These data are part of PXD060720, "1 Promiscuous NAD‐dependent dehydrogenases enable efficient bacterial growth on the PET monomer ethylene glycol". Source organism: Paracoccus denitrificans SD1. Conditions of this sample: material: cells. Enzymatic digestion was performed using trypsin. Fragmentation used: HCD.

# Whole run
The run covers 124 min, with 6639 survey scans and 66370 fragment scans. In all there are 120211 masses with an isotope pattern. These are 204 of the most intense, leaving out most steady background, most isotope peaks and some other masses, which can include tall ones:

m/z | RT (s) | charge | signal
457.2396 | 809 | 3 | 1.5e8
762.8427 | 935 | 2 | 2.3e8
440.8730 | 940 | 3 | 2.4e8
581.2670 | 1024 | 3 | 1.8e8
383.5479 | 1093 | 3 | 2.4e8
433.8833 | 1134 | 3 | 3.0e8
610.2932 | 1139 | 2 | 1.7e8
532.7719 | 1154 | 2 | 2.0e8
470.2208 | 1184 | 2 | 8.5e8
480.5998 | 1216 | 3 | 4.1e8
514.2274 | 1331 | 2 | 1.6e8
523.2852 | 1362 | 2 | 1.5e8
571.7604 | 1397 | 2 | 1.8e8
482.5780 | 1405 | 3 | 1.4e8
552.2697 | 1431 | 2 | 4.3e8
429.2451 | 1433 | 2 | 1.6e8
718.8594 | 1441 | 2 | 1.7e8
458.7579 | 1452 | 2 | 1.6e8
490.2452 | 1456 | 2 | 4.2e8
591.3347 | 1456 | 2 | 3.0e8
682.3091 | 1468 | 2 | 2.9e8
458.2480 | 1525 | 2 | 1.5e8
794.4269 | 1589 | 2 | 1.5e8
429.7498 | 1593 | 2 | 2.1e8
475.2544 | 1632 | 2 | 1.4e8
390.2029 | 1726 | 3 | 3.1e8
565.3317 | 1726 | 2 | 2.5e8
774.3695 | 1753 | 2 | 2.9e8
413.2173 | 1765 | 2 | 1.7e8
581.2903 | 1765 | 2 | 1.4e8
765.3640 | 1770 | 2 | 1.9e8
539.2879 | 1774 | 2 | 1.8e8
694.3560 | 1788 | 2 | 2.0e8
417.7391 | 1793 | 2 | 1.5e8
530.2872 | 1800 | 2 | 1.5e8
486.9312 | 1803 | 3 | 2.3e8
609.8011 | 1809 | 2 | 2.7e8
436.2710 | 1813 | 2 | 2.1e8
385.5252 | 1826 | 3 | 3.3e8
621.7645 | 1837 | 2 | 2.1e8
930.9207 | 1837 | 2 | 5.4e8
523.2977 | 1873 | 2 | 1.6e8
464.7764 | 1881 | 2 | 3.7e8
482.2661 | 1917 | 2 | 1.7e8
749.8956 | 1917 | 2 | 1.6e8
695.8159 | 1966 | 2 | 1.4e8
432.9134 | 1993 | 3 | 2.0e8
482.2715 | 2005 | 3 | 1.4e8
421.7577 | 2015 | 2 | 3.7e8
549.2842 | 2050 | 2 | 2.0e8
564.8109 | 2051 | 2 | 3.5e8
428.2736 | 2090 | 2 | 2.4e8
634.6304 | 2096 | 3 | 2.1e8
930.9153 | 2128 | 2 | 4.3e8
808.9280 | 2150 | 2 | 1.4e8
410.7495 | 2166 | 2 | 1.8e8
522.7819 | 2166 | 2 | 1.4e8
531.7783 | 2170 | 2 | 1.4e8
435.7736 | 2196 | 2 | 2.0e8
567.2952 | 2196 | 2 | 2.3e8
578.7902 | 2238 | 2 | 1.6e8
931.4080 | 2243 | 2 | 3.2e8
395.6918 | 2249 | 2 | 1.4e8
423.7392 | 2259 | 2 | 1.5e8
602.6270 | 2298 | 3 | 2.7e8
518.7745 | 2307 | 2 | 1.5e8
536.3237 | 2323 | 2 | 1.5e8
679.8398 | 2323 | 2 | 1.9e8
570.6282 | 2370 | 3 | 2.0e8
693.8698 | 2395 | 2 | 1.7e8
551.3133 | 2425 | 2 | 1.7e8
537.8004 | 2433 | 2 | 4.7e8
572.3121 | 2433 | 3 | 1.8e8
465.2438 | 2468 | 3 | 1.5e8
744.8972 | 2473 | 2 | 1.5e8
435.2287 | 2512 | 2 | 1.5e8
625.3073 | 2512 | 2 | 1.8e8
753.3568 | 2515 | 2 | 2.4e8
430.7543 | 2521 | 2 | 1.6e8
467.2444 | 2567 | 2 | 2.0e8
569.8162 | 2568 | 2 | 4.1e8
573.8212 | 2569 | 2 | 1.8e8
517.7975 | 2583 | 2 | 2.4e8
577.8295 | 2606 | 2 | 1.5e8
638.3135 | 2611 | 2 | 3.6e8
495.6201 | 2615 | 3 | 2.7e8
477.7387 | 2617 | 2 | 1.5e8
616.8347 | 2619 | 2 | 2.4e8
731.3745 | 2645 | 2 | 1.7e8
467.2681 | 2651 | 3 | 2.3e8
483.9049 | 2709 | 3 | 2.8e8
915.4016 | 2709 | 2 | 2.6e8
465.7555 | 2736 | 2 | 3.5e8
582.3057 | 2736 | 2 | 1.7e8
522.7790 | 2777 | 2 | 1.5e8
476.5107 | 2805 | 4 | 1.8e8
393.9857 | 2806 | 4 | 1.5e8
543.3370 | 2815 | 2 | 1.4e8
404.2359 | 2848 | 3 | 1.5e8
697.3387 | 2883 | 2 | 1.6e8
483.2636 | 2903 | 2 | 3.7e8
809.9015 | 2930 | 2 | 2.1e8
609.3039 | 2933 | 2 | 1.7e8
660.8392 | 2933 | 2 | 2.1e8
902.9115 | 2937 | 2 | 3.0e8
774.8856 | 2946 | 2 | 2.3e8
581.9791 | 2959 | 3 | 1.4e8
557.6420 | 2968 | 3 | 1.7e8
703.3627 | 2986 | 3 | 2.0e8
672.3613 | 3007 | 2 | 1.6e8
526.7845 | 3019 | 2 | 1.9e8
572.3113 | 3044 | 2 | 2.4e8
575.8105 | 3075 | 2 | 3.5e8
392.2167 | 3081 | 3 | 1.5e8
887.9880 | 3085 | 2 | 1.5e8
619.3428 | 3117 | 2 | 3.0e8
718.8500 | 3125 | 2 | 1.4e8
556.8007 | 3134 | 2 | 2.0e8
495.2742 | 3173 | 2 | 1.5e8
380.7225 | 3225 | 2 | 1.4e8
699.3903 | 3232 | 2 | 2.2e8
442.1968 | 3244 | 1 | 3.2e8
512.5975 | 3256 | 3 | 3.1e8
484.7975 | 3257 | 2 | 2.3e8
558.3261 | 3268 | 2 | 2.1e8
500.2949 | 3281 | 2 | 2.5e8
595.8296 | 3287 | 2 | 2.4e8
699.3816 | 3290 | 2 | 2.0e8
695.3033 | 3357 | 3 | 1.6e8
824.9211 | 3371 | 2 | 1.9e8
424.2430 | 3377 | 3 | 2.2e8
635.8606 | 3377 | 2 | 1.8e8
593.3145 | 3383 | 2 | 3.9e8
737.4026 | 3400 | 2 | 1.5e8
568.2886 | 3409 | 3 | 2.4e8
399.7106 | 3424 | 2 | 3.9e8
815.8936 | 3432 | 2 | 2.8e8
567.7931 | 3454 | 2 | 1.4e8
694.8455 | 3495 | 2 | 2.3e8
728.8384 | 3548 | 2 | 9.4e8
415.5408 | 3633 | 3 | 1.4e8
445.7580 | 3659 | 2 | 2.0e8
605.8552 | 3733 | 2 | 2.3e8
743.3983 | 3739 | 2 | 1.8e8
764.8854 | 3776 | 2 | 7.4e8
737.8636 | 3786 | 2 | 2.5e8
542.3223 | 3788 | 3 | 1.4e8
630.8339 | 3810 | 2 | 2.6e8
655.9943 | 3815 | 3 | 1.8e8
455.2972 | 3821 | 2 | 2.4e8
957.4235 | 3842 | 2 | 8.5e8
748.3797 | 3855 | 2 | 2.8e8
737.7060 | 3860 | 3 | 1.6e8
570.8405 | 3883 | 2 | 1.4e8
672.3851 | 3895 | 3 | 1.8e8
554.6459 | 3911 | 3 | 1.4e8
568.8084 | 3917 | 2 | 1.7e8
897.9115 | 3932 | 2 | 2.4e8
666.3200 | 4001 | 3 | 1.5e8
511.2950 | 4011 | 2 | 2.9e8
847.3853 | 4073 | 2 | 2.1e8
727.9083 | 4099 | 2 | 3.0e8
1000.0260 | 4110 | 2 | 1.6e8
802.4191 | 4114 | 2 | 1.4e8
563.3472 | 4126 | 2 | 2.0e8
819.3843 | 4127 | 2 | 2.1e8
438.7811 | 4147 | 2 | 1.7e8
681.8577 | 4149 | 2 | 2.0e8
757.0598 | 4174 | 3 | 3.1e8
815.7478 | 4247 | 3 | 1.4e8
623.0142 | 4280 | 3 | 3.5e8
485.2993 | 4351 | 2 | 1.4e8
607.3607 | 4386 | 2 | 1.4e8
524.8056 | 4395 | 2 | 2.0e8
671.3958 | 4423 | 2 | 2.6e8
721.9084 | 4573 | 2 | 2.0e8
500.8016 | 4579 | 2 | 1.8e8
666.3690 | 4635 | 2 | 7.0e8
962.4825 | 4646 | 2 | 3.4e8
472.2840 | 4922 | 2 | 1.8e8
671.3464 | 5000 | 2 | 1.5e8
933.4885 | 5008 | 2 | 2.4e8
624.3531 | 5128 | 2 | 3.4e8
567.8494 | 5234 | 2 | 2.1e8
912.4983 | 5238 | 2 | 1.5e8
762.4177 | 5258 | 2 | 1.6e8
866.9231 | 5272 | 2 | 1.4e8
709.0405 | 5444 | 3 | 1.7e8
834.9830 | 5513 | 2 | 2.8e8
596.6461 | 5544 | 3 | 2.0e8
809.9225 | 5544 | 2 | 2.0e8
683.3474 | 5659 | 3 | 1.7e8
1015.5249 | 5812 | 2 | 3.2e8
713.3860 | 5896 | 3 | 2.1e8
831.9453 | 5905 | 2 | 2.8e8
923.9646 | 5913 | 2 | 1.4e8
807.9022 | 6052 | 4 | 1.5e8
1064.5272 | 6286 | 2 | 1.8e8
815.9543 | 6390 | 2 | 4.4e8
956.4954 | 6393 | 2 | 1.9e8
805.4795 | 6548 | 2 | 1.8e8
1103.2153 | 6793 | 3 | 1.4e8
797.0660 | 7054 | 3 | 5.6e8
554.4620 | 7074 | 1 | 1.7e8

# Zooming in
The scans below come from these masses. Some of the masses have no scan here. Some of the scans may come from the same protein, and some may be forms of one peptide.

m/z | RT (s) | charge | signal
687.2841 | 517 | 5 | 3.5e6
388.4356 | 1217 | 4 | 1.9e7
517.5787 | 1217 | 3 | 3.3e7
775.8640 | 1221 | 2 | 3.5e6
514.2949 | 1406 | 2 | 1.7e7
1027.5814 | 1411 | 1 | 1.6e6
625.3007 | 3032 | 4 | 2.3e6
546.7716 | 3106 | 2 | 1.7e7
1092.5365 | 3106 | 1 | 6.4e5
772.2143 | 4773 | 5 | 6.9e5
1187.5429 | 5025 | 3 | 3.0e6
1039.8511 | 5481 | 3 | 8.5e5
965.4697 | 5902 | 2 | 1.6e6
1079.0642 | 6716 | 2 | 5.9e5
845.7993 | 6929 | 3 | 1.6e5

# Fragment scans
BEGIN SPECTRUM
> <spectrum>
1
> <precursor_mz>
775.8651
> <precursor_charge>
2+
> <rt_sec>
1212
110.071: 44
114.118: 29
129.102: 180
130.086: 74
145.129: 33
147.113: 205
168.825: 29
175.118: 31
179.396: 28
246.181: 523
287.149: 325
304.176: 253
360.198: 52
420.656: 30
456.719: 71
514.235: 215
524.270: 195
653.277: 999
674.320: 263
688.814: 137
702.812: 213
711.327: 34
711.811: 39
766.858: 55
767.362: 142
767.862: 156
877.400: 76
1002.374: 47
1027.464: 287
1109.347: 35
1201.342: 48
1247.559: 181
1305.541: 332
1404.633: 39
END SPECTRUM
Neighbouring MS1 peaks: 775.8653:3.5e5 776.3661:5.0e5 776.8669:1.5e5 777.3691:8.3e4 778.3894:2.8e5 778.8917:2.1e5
Fragment ions:
| m/z | ion |
|---|---|
| 147.113 | y1 |
| 246.181 | y2 |
| 524.270 | y4 |
| 877.400 | y7 |
| 1247.559 | y11 |
| 304.176 | b2 |
| 674.320 | b6 |
| 456.719 | b8++ |
| 1027.464 | b9 |
| 514.235 | b9++ |
| 1305.541 | b11 |
| 653.277 | b11++ |
| 1404.633 | b12 |
| 702.812 | b12++ |
| 129.102 | y1-H2O |
| 130.086 | y1-NH3 |
| 287.149 | b2-NH3 |
| 766.858 | precursor-H2O++ |
| 110.071 | imm. H |
Top hit: FRPGTDTHDYDVK
Conf.: 0.99
Alternative assignments: none
From: Translation initiation factor IF-3 (infC, A0A533IBQ6)

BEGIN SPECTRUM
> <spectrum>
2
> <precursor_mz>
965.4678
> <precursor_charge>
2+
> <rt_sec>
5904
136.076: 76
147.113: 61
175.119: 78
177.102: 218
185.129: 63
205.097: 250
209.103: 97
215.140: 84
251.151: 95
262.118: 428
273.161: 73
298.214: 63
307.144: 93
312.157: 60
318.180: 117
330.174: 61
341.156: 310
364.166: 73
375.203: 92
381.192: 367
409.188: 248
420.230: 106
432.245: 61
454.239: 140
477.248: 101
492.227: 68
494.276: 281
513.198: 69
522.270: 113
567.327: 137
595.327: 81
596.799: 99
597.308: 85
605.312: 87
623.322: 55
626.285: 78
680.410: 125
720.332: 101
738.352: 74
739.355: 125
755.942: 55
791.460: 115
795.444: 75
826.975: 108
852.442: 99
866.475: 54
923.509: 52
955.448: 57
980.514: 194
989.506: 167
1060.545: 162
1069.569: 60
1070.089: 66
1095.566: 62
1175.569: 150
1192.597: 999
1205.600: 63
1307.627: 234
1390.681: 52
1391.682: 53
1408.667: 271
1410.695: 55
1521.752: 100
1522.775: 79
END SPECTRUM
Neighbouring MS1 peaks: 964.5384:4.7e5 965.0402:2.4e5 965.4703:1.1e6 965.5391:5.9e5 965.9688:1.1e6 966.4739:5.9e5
Fragment ions: none
Top hit: unassigned

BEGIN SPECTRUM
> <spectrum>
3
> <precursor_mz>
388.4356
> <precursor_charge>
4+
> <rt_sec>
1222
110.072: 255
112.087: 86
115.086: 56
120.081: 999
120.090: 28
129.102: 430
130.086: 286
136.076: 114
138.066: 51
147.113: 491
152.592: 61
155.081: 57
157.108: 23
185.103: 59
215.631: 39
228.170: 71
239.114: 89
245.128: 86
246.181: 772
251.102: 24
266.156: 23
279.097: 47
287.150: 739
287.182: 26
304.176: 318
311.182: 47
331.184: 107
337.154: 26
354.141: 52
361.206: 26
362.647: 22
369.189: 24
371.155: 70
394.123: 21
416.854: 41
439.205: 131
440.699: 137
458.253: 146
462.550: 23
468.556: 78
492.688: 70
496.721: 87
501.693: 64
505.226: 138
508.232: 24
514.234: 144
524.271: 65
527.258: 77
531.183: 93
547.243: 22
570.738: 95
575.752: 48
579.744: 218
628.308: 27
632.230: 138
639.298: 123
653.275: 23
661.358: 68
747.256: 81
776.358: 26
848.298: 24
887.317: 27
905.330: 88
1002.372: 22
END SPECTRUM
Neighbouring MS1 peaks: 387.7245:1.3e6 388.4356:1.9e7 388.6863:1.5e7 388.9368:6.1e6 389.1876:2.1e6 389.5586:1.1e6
Same neutral mass as scan 1, in a different charge state and at about the same time. Recurring here: scan 1's b2, b9++, b11++, y1, y2 and y4.
Fragment ions:
| m/z | ion |
|---|---|
| 147.113 | y1 |
| 246.181 | y2 |
| 361.206 | y3 |
| 524.271 | y4 |
| 639.298 | y5 |
| 776.358 | y6 |
| 439.205 | y7++ |
| 496.721 | y8++ |
| 547.243 | y9++ |
| 575.752 | y10++ |
| 468.556 | y12+++ |
| 304.176 | b2 |
| 152.592 | b2++ |
| 458.253 | b4 |
| 514.234 | b9++ |
| 653.275 | b11++ |
| 129.102 | y1-H2O |
| 130.086 | y1-NH3 |
| 228.170 | y2-H2O |
| 287.150 | b2-NH3 |
| 505.226 | b9-H2O++ |
| 155.081 | PG internal |
| 239.114 | TH internal |
| 251.102 | DY-CO internal |
| 279.097 | DY internal |
| 311.182 | RPG internal |
| 354.141 | DTH internal |
| 371.155 | PGTD internal |
| 394.123 | DYD internal |
| 531.183 | HDYD internal |
| 110.072 | imm. H |
| 112.087 | imm. R-NH3 |
| 120.081 | imm. F |
| 136.076 | imm. Y |
Top hit: FRPGTDTHDYDVK
Conf.: 0.99
Alternative assignments: none
From: Translation initiation factor IF-3 (infC, A0A533IBQ6)

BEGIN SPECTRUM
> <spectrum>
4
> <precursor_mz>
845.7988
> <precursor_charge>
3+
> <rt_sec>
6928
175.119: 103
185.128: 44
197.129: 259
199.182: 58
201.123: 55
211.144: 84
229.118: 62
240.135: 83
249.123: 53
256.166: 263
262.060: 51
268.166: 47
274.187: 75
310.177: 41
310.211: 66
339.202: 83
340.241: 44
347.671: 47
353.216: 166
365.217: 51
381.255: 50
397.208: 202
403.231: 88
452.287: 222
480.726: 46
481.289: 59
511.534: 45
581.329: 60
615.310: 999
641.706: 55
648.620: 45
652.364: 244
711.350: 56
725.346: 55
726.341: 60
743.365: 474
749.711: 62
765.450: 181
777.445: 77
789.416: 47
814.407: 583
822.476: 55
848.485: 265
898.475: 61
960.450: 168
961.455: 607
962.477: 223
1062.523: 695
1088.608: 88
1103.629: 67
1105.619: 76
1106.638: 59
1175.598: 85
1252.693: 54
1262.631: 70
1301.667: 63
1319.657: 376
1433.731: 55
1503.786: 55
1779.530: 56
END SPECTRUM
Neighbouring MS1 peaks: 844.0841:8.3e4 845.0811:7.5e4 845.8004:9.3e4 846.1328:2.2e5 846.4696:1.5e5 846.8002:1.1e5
Fragment ions:
| m/z | ion |
|---|---|
| 175.119 | y1 |
| 274.187 | y2 |
| 403.231 | y3 |
| 615.310 | y5 |
| 743.365 | y6 |
| 814.407 | y7 |
| 961.455 | y8 |
| 1062.523 | y9 |
| 1175.598 | y10 |
| 1262.631 | y11 |
| 1319.657 | y12 |
| 1503.786 | y14 |
| 256.166 | b3 |
| 353.216 | b4 |
| 452.287 | b5 |
| 848.485 | b9 |
| 1103.629 | b12 |
| 725.346 | y6-H2O |
| 726.341 | y6-NH3 |
| 1301.667 | y12-H2O |
| 185.128 | AL internal |
| 197.129 | PV internal |
| 201.123 | SL internal |
| 211.144 | LP internal |
| 229.118 | LD internal |
| 249.123 | TF internal |
| 268.166 | VPA internal |
| 310.211 | LPV internal |
| 365.217 | PVPA internal |
| 397.208 | PALD internal |
| 581.329 | PALDLA internal |
Top hit: AALPVPALDLAALGSLTFAQPDEVR
Conf.: 0.99
Alternative assignments: none
From: 1-deoxy-D-xylulose 5-phosphate reductoisomerase (dxr, A1B969)

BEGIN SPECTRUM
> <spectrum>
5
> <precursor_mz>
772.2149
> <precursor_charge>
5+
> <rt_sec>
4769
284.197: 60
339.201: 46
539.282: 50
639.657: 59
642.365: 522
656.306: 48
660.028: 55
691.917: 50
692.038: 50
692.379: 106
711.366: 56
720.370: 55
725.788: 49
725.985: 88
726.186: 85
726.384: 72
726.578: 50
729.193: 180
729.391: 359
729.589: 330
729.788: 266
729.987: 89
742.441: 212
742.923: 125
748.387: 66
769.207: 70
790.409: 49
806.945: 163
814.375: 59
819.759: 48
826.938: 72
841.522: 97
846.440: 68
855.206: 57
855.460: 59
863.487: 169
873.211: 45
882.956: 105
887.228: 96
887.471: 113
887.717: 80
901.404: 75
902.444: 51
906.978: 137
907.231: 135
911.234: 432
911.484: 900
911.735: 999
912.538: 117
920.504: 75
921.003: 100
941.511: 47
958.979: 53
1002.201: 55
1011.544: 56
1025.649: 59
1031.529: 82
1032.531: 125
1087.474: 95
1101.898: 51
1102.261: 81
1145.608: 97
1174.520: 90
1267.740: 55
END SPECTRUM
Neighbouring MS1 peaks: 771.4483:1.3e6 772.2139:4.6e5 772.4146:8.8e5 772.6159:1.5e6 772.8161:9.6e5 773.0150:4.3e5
Fragment ions: none
Top hit: no reliable match

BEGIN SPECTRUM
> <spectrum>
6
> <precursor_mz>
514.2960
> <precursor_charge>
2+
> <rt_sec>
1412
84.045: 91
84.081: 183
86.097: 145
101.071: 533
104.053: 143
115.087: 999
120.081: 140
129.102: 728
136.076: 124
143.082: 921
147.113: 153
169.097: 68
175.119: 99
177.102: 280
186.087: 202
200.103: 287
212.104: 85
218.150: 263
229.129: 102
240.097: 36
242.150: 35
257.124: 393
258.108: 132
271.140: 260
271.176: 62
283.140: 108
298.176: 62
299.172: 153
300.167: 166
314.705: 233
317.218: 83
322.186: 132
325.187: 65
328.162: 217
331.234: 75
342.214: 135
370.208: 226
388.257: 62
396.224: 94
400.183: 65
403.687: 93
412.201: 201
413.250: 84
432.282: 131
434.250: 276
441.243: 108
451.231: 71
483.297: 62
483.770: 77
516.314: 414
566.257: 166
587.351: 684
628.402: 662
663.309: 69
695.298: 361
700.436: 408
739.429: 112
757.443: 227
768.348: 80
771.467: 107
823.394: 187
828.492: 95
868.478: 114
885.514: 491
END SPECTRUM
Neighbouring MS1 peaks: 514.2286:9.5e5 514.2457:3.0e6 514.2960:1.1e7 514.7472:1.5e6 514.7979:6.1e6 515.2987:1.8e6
Fragment ions:
| m/z | ion |
|---|---|
| 147.113 | y1 |
| 218.150 | y2 |
| 317.218 | y3 |
| 388.257 | y4 |
| 516.314 | y6 |
| 587.351 | y7 |
| 700.436 | y8 |
| 771.467 | y9 |
| 828.492 | y10 |
| 885.514 | y11 |
| 143.082 | b2 |
| 200.103 | b3 |
| 257.124 | b4 |
| 328.162 | b5 |
| 441.243 | b6 |
| 129.102 | y1-H2O |
| 115.087 | a2 |
| 229.129 | a4 |
| 300.167 | a5 |
| 413.250 | a6 |
| 186.087 | AGG internal |
| 242.150 | GAL internal |
| 271.140 | AGAA internal |
| 299.172 | GGAL internal |
| 84.081 | imm. K-NH3 |
| 86.097 | imm. L/I |
Top hit: AAGGALAGAAVAK
Conf.: 0.99
Alternative assignments: none
From: Uncharacterized protein (Pden_3685, A1B8A8)

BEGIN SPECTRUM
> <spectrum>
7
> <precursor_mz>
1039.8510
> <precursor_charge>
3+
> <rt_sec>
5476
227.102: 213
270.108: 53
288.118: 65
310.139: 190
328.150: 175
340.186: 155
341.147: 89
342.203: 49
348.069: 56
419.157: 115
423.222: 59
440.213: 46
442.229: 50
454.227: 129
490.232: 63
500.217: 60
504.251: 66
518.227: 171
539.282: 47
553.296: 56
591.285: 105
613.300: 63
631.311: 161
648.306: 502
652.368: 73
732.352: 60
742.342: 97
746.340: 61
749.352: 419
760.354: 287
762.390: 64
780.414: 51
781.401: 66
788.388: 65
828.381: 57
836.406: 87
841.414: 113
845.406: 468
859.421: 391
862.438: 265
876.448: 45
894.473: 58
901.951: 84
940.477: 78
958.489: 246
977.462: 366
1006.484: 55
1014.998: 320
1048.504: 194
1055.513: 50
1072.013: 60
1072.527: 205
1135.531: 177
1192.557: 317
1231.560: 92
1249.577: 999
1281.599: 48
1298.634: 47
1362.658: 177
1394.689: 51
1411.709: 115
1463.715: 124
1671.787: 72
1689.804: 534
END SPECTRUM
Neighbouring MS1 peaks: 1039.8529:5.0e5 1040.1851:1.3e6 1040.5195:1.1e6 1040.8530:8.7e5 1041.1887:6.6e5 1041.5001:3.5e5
Fragment ions:
| m/z | ion |
|---|---|
| 504.251 | y4 |
| 591.285 | y5 |
| 648.306 | y6 |
| 749.352 | y7 |
| 862.438 | y8 |
| 977.462 | y9 |
| 1048.504 | y10 |
| 1135.531 | y11 |
| 1192.557 | y12 |
| 1249.577 | y13 |
| 845.406 | y8-NH3 |
| 1231.560 | y13-H2O |
| 876.448 | b17-H2O++ |
| 1463.715 | b30-NH3++ |
| 270.108 | ASE-H2O internal |
| 288.118 | ASE internal |
| 342.203 | LEV internal |
| 419.157 | ASEM internal |
| 442.229 | EVVN internal |
Top hit: KASEMALEVVNATLPNTVGGSADLTGSNNTR
Conf.: 0.90
Alternative assignments: none
From: Transketolase (Pden_1697, A1B2Q0)

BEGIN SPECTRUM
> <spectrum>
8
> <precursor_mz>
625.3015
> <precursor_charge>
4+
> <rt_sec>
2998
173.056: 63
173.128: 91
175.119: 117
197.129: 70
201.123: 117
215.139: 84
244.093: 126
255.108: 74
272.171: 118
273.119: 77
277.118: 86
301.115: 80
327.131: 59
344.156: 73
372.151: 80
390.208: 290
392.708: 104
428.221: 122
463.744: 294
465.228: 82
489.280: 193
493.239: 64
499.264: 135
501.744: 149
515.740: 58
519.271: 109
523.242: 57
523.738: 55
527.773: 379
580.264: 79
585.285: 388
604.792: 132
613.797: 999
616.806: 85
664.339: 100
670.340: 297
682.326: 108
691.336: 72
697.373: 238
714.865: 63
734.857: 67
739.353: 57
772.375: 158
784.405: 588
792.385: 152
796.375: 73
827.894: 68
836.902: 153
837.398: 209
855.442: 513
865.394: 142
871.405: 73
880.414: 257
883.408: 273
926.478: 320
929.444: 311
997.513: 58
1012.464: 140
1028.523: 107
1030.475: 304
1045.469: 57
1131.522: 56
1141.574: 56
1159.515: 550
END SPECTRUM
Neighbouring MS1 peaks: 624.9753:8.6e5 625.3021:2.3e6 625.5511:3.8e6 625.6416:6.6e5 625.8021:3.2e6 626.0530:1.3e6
Fragment ions: none
Top hit: not identified

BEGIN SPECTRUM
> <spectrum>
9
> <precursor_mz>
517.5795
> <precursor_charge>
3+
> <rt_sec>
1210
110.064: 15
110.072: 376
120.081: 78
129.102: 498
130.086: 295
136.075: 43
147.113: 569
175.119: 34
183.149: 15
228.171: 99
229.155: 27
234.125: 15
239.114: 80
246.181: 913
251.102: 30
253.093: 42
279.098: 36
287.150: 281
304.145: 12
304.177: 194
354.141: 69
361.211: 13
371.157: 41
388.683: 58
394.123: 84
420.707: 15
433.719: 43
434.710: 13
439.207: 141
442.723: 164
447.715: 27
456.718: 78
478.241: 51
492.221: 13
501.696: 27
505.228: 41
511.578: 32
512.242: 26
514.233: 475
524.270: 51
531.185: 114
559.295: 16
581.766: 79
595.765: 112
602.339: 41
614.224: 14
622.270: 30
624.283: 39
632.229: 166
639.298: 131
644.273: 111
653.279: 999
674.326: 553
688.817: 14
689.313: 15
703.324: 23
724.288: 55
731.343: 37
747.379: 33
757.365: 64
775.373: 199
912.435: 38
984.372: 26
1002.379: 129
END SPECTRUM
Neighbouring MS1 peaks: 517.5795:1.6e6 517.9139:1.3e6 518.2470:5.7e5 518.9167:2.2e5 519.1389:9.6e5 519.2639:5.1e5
Same neutral mass as scan 1, in a different charge state and at about the same time. Recurring here: scan 1's b2, b6, b8++, b9++, b11++, y1, y2 and y4.
Fragment ions:
| m/z | ion |
|---|---|
| 147.113 | y1 |
| 246.181 | y2 |
| 361.211 | y3 |
| 524.270 | y4 |
| 639.298 | y5 |
| 388.683 | y6++ |
| 439.207 | y7++ |
| 624.283 | y11++ |
| 304.177 | b2 |
| 559.295 | b5 |
| 674.326 | b6 |
| 775.373 | b7 |
| 912.435 | b8 |
| 456.718 | b8++ |
| 514.233 | b9++ |
| 595.765 | b10++ |
| 653.279 | b11++ |
| 129.102 | y1-H2O |
| 130.086 | y1-NH3 |
| 228.171 | y2-H2O |
| 229.155 | y2-NH3 |
| 622.270 | y5-NH3 |
| 287.150 | b2-NH3 |
| 757.365 | b7-H2O |
| 447.715 | b8-H2O++ |
| 505.228 | b9-H2O++ |
| 644.273 | b11-H2O++ |
| 747.379 | a7 |
| 511.578 | precursor-H2O+++ |
| 239.114 | TH internal |
| 251.102 | DY-CO internal |
| 253.093 | HD internal |
| 279.098 | DY internal |
| 354.141 | DTH internal |
| 371.157 | PGTD internal |
| 394.123 | DYD internal |
| 531.185 | HDYD internal |
| 110.072 | imm. H |
| 120.081 | imm. F |
| 136.075 | imm. Y |
Top hit: FRPGTDTHDYDVK
Conf.: 0.99
Alternative assignments: none
From: Translation initiation factor IF-3 (infC, A0A533IBQ6)

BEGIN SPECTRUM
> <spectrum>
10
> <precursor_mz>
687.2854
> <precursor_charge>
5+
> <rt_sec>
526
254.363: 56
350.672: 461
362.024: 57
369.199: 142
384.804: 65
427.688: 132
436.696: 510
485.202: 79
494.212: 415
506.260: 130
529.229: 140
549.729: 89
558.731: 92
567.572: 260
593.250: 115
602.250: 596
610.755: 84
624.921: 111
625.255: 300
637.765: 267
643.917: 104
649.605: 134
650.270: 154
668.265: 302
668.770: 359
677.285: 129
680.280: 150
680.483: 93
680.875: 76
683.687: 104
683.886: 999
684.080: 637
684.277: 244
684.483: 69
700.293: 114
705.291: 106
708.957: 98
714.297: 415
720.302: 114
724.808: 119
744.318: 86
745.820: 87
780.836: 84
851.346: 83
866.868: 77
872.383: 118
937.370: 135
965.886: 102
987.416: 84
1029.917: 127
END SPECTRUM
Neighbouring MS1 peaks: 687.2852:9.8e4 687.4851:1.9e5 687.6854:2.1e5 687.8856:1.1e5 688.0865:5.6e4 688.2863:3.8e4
Fragment ions: none
Top hit: no confident match

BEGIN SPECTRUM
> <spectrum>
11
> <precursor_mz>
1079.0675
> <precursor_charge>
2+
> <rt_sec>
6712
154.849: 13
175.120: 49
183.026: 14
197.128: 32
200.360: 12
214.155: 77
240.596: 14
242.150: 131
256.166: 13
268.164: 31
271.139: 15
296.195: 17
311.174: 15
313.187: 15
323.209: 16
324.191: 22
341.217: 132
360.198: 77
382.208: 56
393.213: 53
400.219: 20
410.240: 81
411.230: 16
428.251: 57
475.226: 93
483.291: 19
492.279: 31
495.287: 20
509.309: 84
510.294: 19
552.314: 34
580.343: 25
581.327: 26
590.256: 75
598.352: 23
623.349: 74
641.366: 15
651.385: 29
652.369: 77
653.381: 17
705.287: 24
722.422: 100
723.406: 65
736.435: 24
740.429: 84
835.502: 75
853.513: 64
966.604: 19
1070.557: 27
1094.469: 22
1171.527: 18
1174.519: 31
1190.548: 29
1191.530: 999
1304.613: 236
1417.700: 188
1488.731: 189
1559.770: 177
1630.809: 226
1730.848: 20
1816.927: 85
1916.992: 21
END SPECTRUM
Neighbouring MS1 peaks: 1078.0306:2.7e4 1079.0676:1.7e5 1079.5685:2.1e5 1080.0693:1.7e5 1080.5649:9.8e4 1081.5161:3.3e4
Fragment ions: none
Top hit: no reliable match

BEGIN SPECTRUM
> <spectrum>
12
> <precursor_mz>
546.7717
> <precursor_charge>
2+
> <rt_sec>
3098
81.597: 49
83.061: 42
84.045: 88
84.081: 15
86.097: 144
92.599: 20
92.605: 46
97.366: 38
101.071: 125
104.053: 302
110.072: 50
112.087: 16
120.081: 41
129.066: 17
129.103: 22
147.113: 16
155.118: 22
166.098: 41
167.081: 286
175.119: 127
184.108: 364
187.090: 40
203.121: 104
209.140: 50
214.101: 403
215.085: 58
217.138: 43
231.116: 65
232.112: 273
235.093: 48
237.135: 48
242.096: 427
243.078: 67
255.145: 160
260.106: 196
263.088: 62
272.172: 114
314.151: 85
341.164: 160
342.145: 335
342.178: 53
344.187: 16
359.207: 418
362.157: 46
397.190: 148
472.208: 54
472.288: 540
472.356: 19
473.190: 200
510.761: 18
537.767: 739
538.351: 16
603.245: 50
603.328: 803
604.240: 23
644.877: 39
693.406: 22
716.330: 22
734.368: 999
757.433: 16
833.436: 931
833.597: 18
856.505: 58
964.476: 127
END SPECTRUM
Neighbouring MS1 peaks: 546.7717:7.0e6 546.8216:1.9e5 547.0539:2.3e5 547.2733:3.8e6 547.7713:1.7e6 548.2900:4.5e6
Fragment ions:
| m/z | ion |
|---|---|
| 175.119 | y1 |
| 359.207 | y3 |
| 472.288 | y4 |
| 603.328 | y5 |
| 734.368 | y6 |
| 833.436 | y7 |
| 964.476 | y8 |
| 260.106 | b2 |
| 342.178 | y3-NH3 |
| 242.096 | b2-H2O |
| 243.078 | b2-NH3 |
| 341.164 | b3-H2O |
| 342.145 | b3-NH3 |
| 472.208 | b4-H2O |
| 473.190 | b4-NH3 |
| 603.245 | b5-H2O |
| 716.330 | b6-H2O |
| 101.071 | a1 |
| 232.112 | a2 |
| 537.767 | precursor-H2O++ |
| 203.121 | MV-CO internal |
| 231.116 | MV internal |
| 235.093 | MM-CO internal |
| 263.088 | MM internal |
| 362.157 | MVM internal |
| 84.045 | imm. Q-NH3 |
| 86.097 | imm. L/I |
| 104.053 | imm. M |
| 112.087 | imm. R-NH3 |
Top hit: QMVMMIAP[+15.9949]R
Conf.: 0.80
Alternative assignments: QMVMM[+15.9949]IAPR - 0.20
From: Translation initiation factor IF-3 (infC, A0A533IBQ6)

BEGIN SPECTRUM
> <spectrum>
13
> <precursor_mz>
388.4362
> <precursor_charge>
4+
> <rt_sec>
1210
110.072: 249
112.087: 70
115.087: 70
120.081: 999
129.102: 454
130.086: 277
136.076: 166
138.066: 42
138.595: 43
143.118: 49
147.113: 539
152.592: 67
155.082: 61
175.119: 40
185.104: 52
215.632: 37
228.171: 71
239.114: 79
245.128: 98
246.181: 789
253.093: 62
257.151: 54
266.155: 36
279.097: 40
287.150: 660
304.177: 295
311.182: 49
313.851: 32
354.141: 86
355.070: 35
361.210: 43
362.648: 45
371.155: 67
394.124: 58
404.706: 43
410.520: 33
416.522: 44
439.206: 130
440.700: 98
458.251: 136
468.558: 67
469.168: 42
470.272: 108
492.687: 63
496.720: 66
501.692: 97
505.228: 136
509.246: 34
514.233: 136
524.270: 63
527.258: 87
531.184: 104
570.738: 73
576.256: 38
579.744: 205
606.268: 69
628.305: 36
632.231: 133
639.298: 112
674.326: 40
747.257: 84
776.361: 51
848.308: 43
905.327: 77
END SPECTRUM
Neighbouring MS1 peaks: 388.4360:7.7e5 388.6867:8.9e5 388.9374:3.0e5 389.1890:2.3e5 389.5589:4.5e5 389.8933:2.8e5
The same neutral mass as scan 1, at another charge and at about the same time. The peaks in common include scan 1's b2, b6, b9++, y1, y2 and y4.
Fragment ions:
| m/z | ion |
|---|---|
| 147.113 | y1 |
| 246.181 | y2 |
| 361.210 | y3 |
| 524.270 | y4 |
| 639.298 | y5 |
| 776.361 | y6 |
| 439.206 | y7++ |
| 496.720 | y8++ |
| 416.522 | y11+++ |
| 468.558 | y12+++ |
| 304.177 | b2 |
| 152.592 | b2++ |
| 458.251 | b4 |
| 674.326 | b6 |
| 514.233 | b9++ |
| 129.102 | y1-H2O |
| 130.086 | y1-NH3 |
| 228.171 | y2-H2O |
| 287.150 | b2-NH3 |
| 505.228 | b9-H2O++ |
| 155.082 | PG internal |
| 239.114 | TH internal |
| 253.093 | HD internal |
| 279.097 | DY internal |
| 311.182 | RPG internal |
| 354.141 | DTH internal |
| 371.155 | PGTD internal |
| 394.124 | DYD internal |
| 469.168 | DTHD internal |
| 531.184 | HDYD internal |
| 110.072 | imm. H |
| 112.087 | imm. R-NH3 |
| 120.081 | imm. F |
| 136.076 | imm. Y |
Top hit: FRPGTDTHDYDVK
Conf.: 0.99
Alternative assignments: none
From: Translation initiation factor IF-3 (infC, A0A533IBQ6)

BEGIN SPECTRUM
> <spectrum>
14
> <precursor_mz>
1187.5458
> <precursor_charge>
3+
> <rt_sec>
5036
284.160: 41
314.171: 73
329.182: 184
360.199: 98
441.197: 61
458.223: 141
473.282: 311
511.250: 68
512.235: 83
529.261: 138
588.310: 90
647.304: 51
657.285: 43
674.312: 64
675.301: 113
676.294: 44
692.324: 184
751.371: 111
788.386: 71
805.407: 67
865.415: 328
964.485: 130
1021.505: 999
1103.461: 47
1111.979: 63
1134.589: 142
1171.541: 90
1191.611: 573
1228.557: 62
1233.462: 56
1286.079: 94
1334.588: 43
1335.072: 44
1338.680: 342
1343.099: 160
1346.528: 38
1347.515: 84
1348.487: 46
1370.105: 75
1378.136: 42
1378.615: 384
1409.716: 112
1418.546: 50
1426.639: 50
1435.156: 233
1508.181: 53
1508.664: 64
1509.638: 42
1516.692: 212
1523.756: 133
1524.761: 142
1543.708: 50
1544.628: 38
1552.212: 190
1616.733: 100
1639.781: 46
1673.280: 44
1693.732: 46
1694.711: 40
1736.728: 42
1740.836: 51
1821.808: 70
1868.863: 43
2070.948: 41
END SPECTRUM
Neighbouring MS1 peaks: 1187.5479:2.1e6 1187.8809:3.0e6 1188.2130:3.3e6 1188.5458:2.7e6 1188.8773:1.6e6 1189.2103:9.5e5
Fragment ions: none
Top hit: no peptide assigned

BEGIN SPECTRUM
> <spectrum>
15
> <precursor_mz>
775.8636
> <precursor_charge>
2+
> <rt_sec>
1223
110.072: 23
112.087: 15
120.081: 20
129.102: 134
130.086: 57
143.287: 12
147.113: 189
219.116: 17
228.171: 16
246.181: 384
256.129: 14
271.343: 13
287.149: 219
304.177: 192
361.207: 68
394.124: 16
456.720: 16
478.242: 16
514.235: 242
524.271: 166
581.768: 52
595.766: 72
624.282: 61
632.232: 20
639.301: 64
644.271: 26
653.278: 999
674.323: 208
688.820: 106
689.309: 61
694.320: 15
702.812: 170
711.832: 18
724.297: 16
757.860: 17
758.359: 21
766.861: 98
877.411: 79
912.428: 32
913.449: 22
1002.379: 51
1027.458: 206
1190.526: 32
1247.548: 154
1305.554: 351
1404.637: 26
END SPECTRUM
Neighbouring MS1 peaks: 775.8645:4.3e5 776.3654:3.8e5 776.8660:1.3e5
Same neutral mass as scan 3, at another charge and at about the same time. The peaks in common include that scan's b2, b9++, b11++, y1, y2, y3, y4 and y5.
Fragment ions:
| m/z | ion |
|---|---|
| 147.113 | y1 |
| 246.181 | y2 |
| 361.207 | y3 |
| 524.271 | y4 |
| 639.301 | y5 |
| 877.411 | y7 |
| 1247.548 | y11 |
| 624.282 | y11++ |
| 304.177 | b2 |
| 674.323 | b6 |
| 912.428 | b8 |
| 456.720 | b8++ |
| 1027.458 | b9 |
| 514.235 | b9++ |
| 1190.526 | b10 |
| 595.766 | b10++ |
| 1305.554 | b11 |
| 653.278 | b11++ |
| 1404.637 | b12 |
| 702.812 | b12++ |
| 129.102 | y1-H2O |
| 130.086 | y1-NH3 |
| 228.171 | y2-H2O |
| 287.149 | b2-NH3 |
| 644.271 | b11-H2O++ |
| 766.861 | precursor-H2O++ |
| 256.129 | PGT internal |
| 394.124 | DYD internal |
| 110.072 | imm. H |
| 112.087 | imm. R-NH3 |
| 120.081 | imm. F |
Top hit: FRPGTDTHDYDVK
Conf.: 0.99
Alternative assignments: none
From: Translation initiation factor IF-3 (infC, A0A533IBQ6)

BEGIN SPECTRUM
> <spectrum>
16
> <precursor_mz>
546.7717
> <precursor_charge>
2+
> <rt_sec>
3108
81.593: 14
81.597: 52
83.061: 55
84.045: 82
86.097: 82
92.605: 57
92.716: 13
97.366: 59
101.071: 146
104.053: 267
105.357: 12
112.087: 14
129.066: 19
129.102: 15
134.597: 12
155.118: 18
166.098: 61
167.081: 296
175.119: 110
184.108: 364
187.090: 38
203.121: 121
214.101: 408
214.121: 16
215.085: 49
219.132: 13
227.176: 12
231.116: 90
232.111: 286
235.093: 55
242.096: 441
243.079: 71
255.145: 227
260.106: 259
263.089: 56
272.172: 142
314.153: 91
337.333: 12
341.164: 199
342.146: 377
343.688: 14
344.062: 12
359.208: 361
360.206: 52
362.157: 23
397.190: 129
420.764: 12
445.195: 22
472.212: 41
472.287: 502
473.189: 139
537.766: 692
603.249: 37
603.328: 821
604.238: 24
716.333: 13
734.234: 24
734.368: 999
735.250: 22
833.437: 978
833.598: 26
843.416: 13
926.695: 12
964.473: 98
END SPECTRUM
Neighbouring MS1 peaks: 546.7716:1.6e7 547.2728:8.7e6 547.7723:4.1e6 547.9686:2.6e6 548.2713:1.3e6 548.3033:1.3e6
Fragment ions:
| m/z | ion |
|---|---|
| 175.119 | y1 |
| 272.172 | y2 |
| 603.328 | y5 |
| 734.368 | y6 |
| 833.437 | y7 |
| 964.473 | y8 |
| 260.106 | b2 |
| 255.145 | y2-NH3 |
| 242.096 | b2-H2O |
| 243.079 | b2-NH3 |
| 341.164 | b3-H2O |
| 342.146 | b3-NH3 |
| 473.189 | b4-NH3 |
| 101.071 | a1 |
| 232.111 | a2 |
| 537.766 | precursor-H2O++ |
| 203.121 | MV-CO internal |
| 231.116 | MV internal |
| 362.157 | MVM internal |
| 84.045 | imm. Q-NH3 |
| 86.097 | imm. L/I |
| 104.053 | imm. M |
| 112.087 | imm. R-NH3 |
Top hit: QMVMM[+15.9949]IAPR
Conf.: 0.90
Alternative assignments: QMVMMIAP[+15.9949]R - 0.05
From: Translation initiation factor IF-3 (infC, A0A533IBQ6)

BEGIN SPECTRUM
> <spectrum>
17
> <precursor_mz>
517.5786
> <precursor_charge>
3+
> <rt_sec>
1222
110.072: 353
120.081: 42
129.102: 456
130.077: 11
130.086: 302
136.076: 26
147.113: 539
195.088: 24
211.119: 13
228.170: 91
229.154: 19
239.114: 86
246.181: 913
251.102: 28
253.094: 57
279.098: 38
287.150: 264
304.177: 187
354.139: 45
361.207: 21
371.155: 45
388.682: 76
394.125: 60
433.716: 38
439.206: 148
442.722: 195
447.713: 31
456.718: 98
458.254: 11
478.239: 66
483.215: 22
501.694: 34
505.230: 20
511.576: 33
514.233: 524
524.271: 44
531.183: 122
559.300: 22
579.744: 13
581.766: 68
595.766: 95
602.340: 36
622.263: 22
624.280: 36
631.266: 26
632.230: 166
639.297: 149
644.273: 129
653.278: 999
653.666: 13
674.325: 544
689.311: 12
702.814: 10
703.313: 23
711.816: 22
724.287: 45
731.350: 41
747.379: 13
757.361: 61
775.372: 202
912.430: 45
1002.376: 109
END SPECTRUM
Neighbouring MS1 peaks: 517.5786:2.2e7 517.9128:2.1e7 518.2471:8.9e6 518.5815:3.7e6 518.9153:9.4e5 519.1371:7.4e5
Same neutral mass as scan 3, at another charge and at about the same time. Shared peaks include scan 3's b9++, b11++, y1, y2, y3, y4, y5 and y7++.
Fragment ions:
| m/z | ion |
|---|---|
| 147.113 | y1 |
| 246.181 | y2 |
| 361.207 | y3 |
| 524.271 | y4 |
| 639.297 | y5 |
| 388.682 | y6++ |
| 439.206 | y7++ |
| 624.280 | y11++ |
| 304.177 | b2 |
| 458.254 | b4 |
| 559.300 | b5 |
| 674.325 | b6 |
| 775.372 | b7 |
| 912.430 | b8 |
| 456.718 | b8++ |
| 514.233 | b9++ |
| 595.766 | b10++ |
| 653.278 | b11++ |
| 702.814 | b12++ |
| 129.102 | y1-H2O |
| 130.086 | y1-NH3 |
| 228.170 | y2-H2O |
| 229.154 | y2-NH3 |
| 287.150 | b2-NH3 |
| 757.361 | b7-H2O |
| 447.713 | b8-H2O++ |
| 505.230 | b9-H2O++ |
| 644.273 | b11-H2O++ |
| 747.379 | a7 |
| 511.576 | precursor-H2O+++ |
| 211.119 | TH-CO internal |
| 239.114 | TH internal |
| 251.102 | DY-CO internal |
| 253.094 | HD internal |
| 279.098 | DY internal |
| 354.139 | DTH internal |
| 371.155 | PGTD internal |
| 394.125 | DYD internal |
| 531.183 | HDYD internal |
| 110.072 | imm. H |
| 120.081 | imm. F |
| 136.076 | imm. Y |
Top hit: FRPGTDTHDYDVK
Conf.: 0.99
Alternative assignments: none
From: Translation initiation factor IF-3 (infC, A0A533IBQ6)

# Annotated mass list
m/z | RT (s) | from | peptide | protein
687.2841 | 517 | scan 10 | unassigned | -
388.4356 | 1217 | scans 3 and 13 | FRPGTDTHDYDVK | infC
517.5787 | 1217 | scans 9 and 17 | FRPGTDTHDYDVK | infC
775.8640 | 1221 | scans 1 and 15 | FRPGTDTHDYDVK | infC
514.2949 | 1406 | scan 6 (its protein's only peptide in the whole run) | AAGGALAGAAVAK | Uncharacterized protein (A1B8A8) (rests on one peptide)
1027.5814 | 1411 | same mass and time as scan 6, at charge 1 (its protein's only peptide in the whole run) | AAGGALAGAAVAK | Uncharacterized protein (A1B8A8) (rests on one peptide)
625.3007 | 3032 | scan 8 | unassigned | -
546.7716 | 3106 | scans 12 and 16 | QMVMM[+15.9949]IAPR (site uncertain) | infC
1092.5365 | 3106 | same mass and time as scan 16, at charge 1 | QMVMM[+15.9949]IAPR (site uncertain) | infC
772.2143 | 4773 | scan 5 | unassigned | -
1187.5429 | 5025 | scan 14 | unassigned | -
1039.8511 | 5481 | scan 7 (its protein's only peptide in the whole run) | KASEMALEVVNATLPNTVGGSADLTGSNNTR | Transketolase (A1B2Q0) (rests on one peptide)
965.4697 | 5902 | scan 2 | unassigned | -
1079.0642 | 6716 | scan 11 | unassigned | -
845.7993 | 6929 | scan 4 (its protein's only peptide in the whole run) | AALPVPALDLAALGSLTFAQPDEVR | dxr (rests on one peptide)

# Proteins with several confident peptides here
- Scans 1, 3, 9, 12, 13, 15, 16 and 17: 2 peptides of Translation initiation factor IF-3 (infC, A0A533IBQ6). These scans cover residues 102-114 and 172-180 of its 180 residues.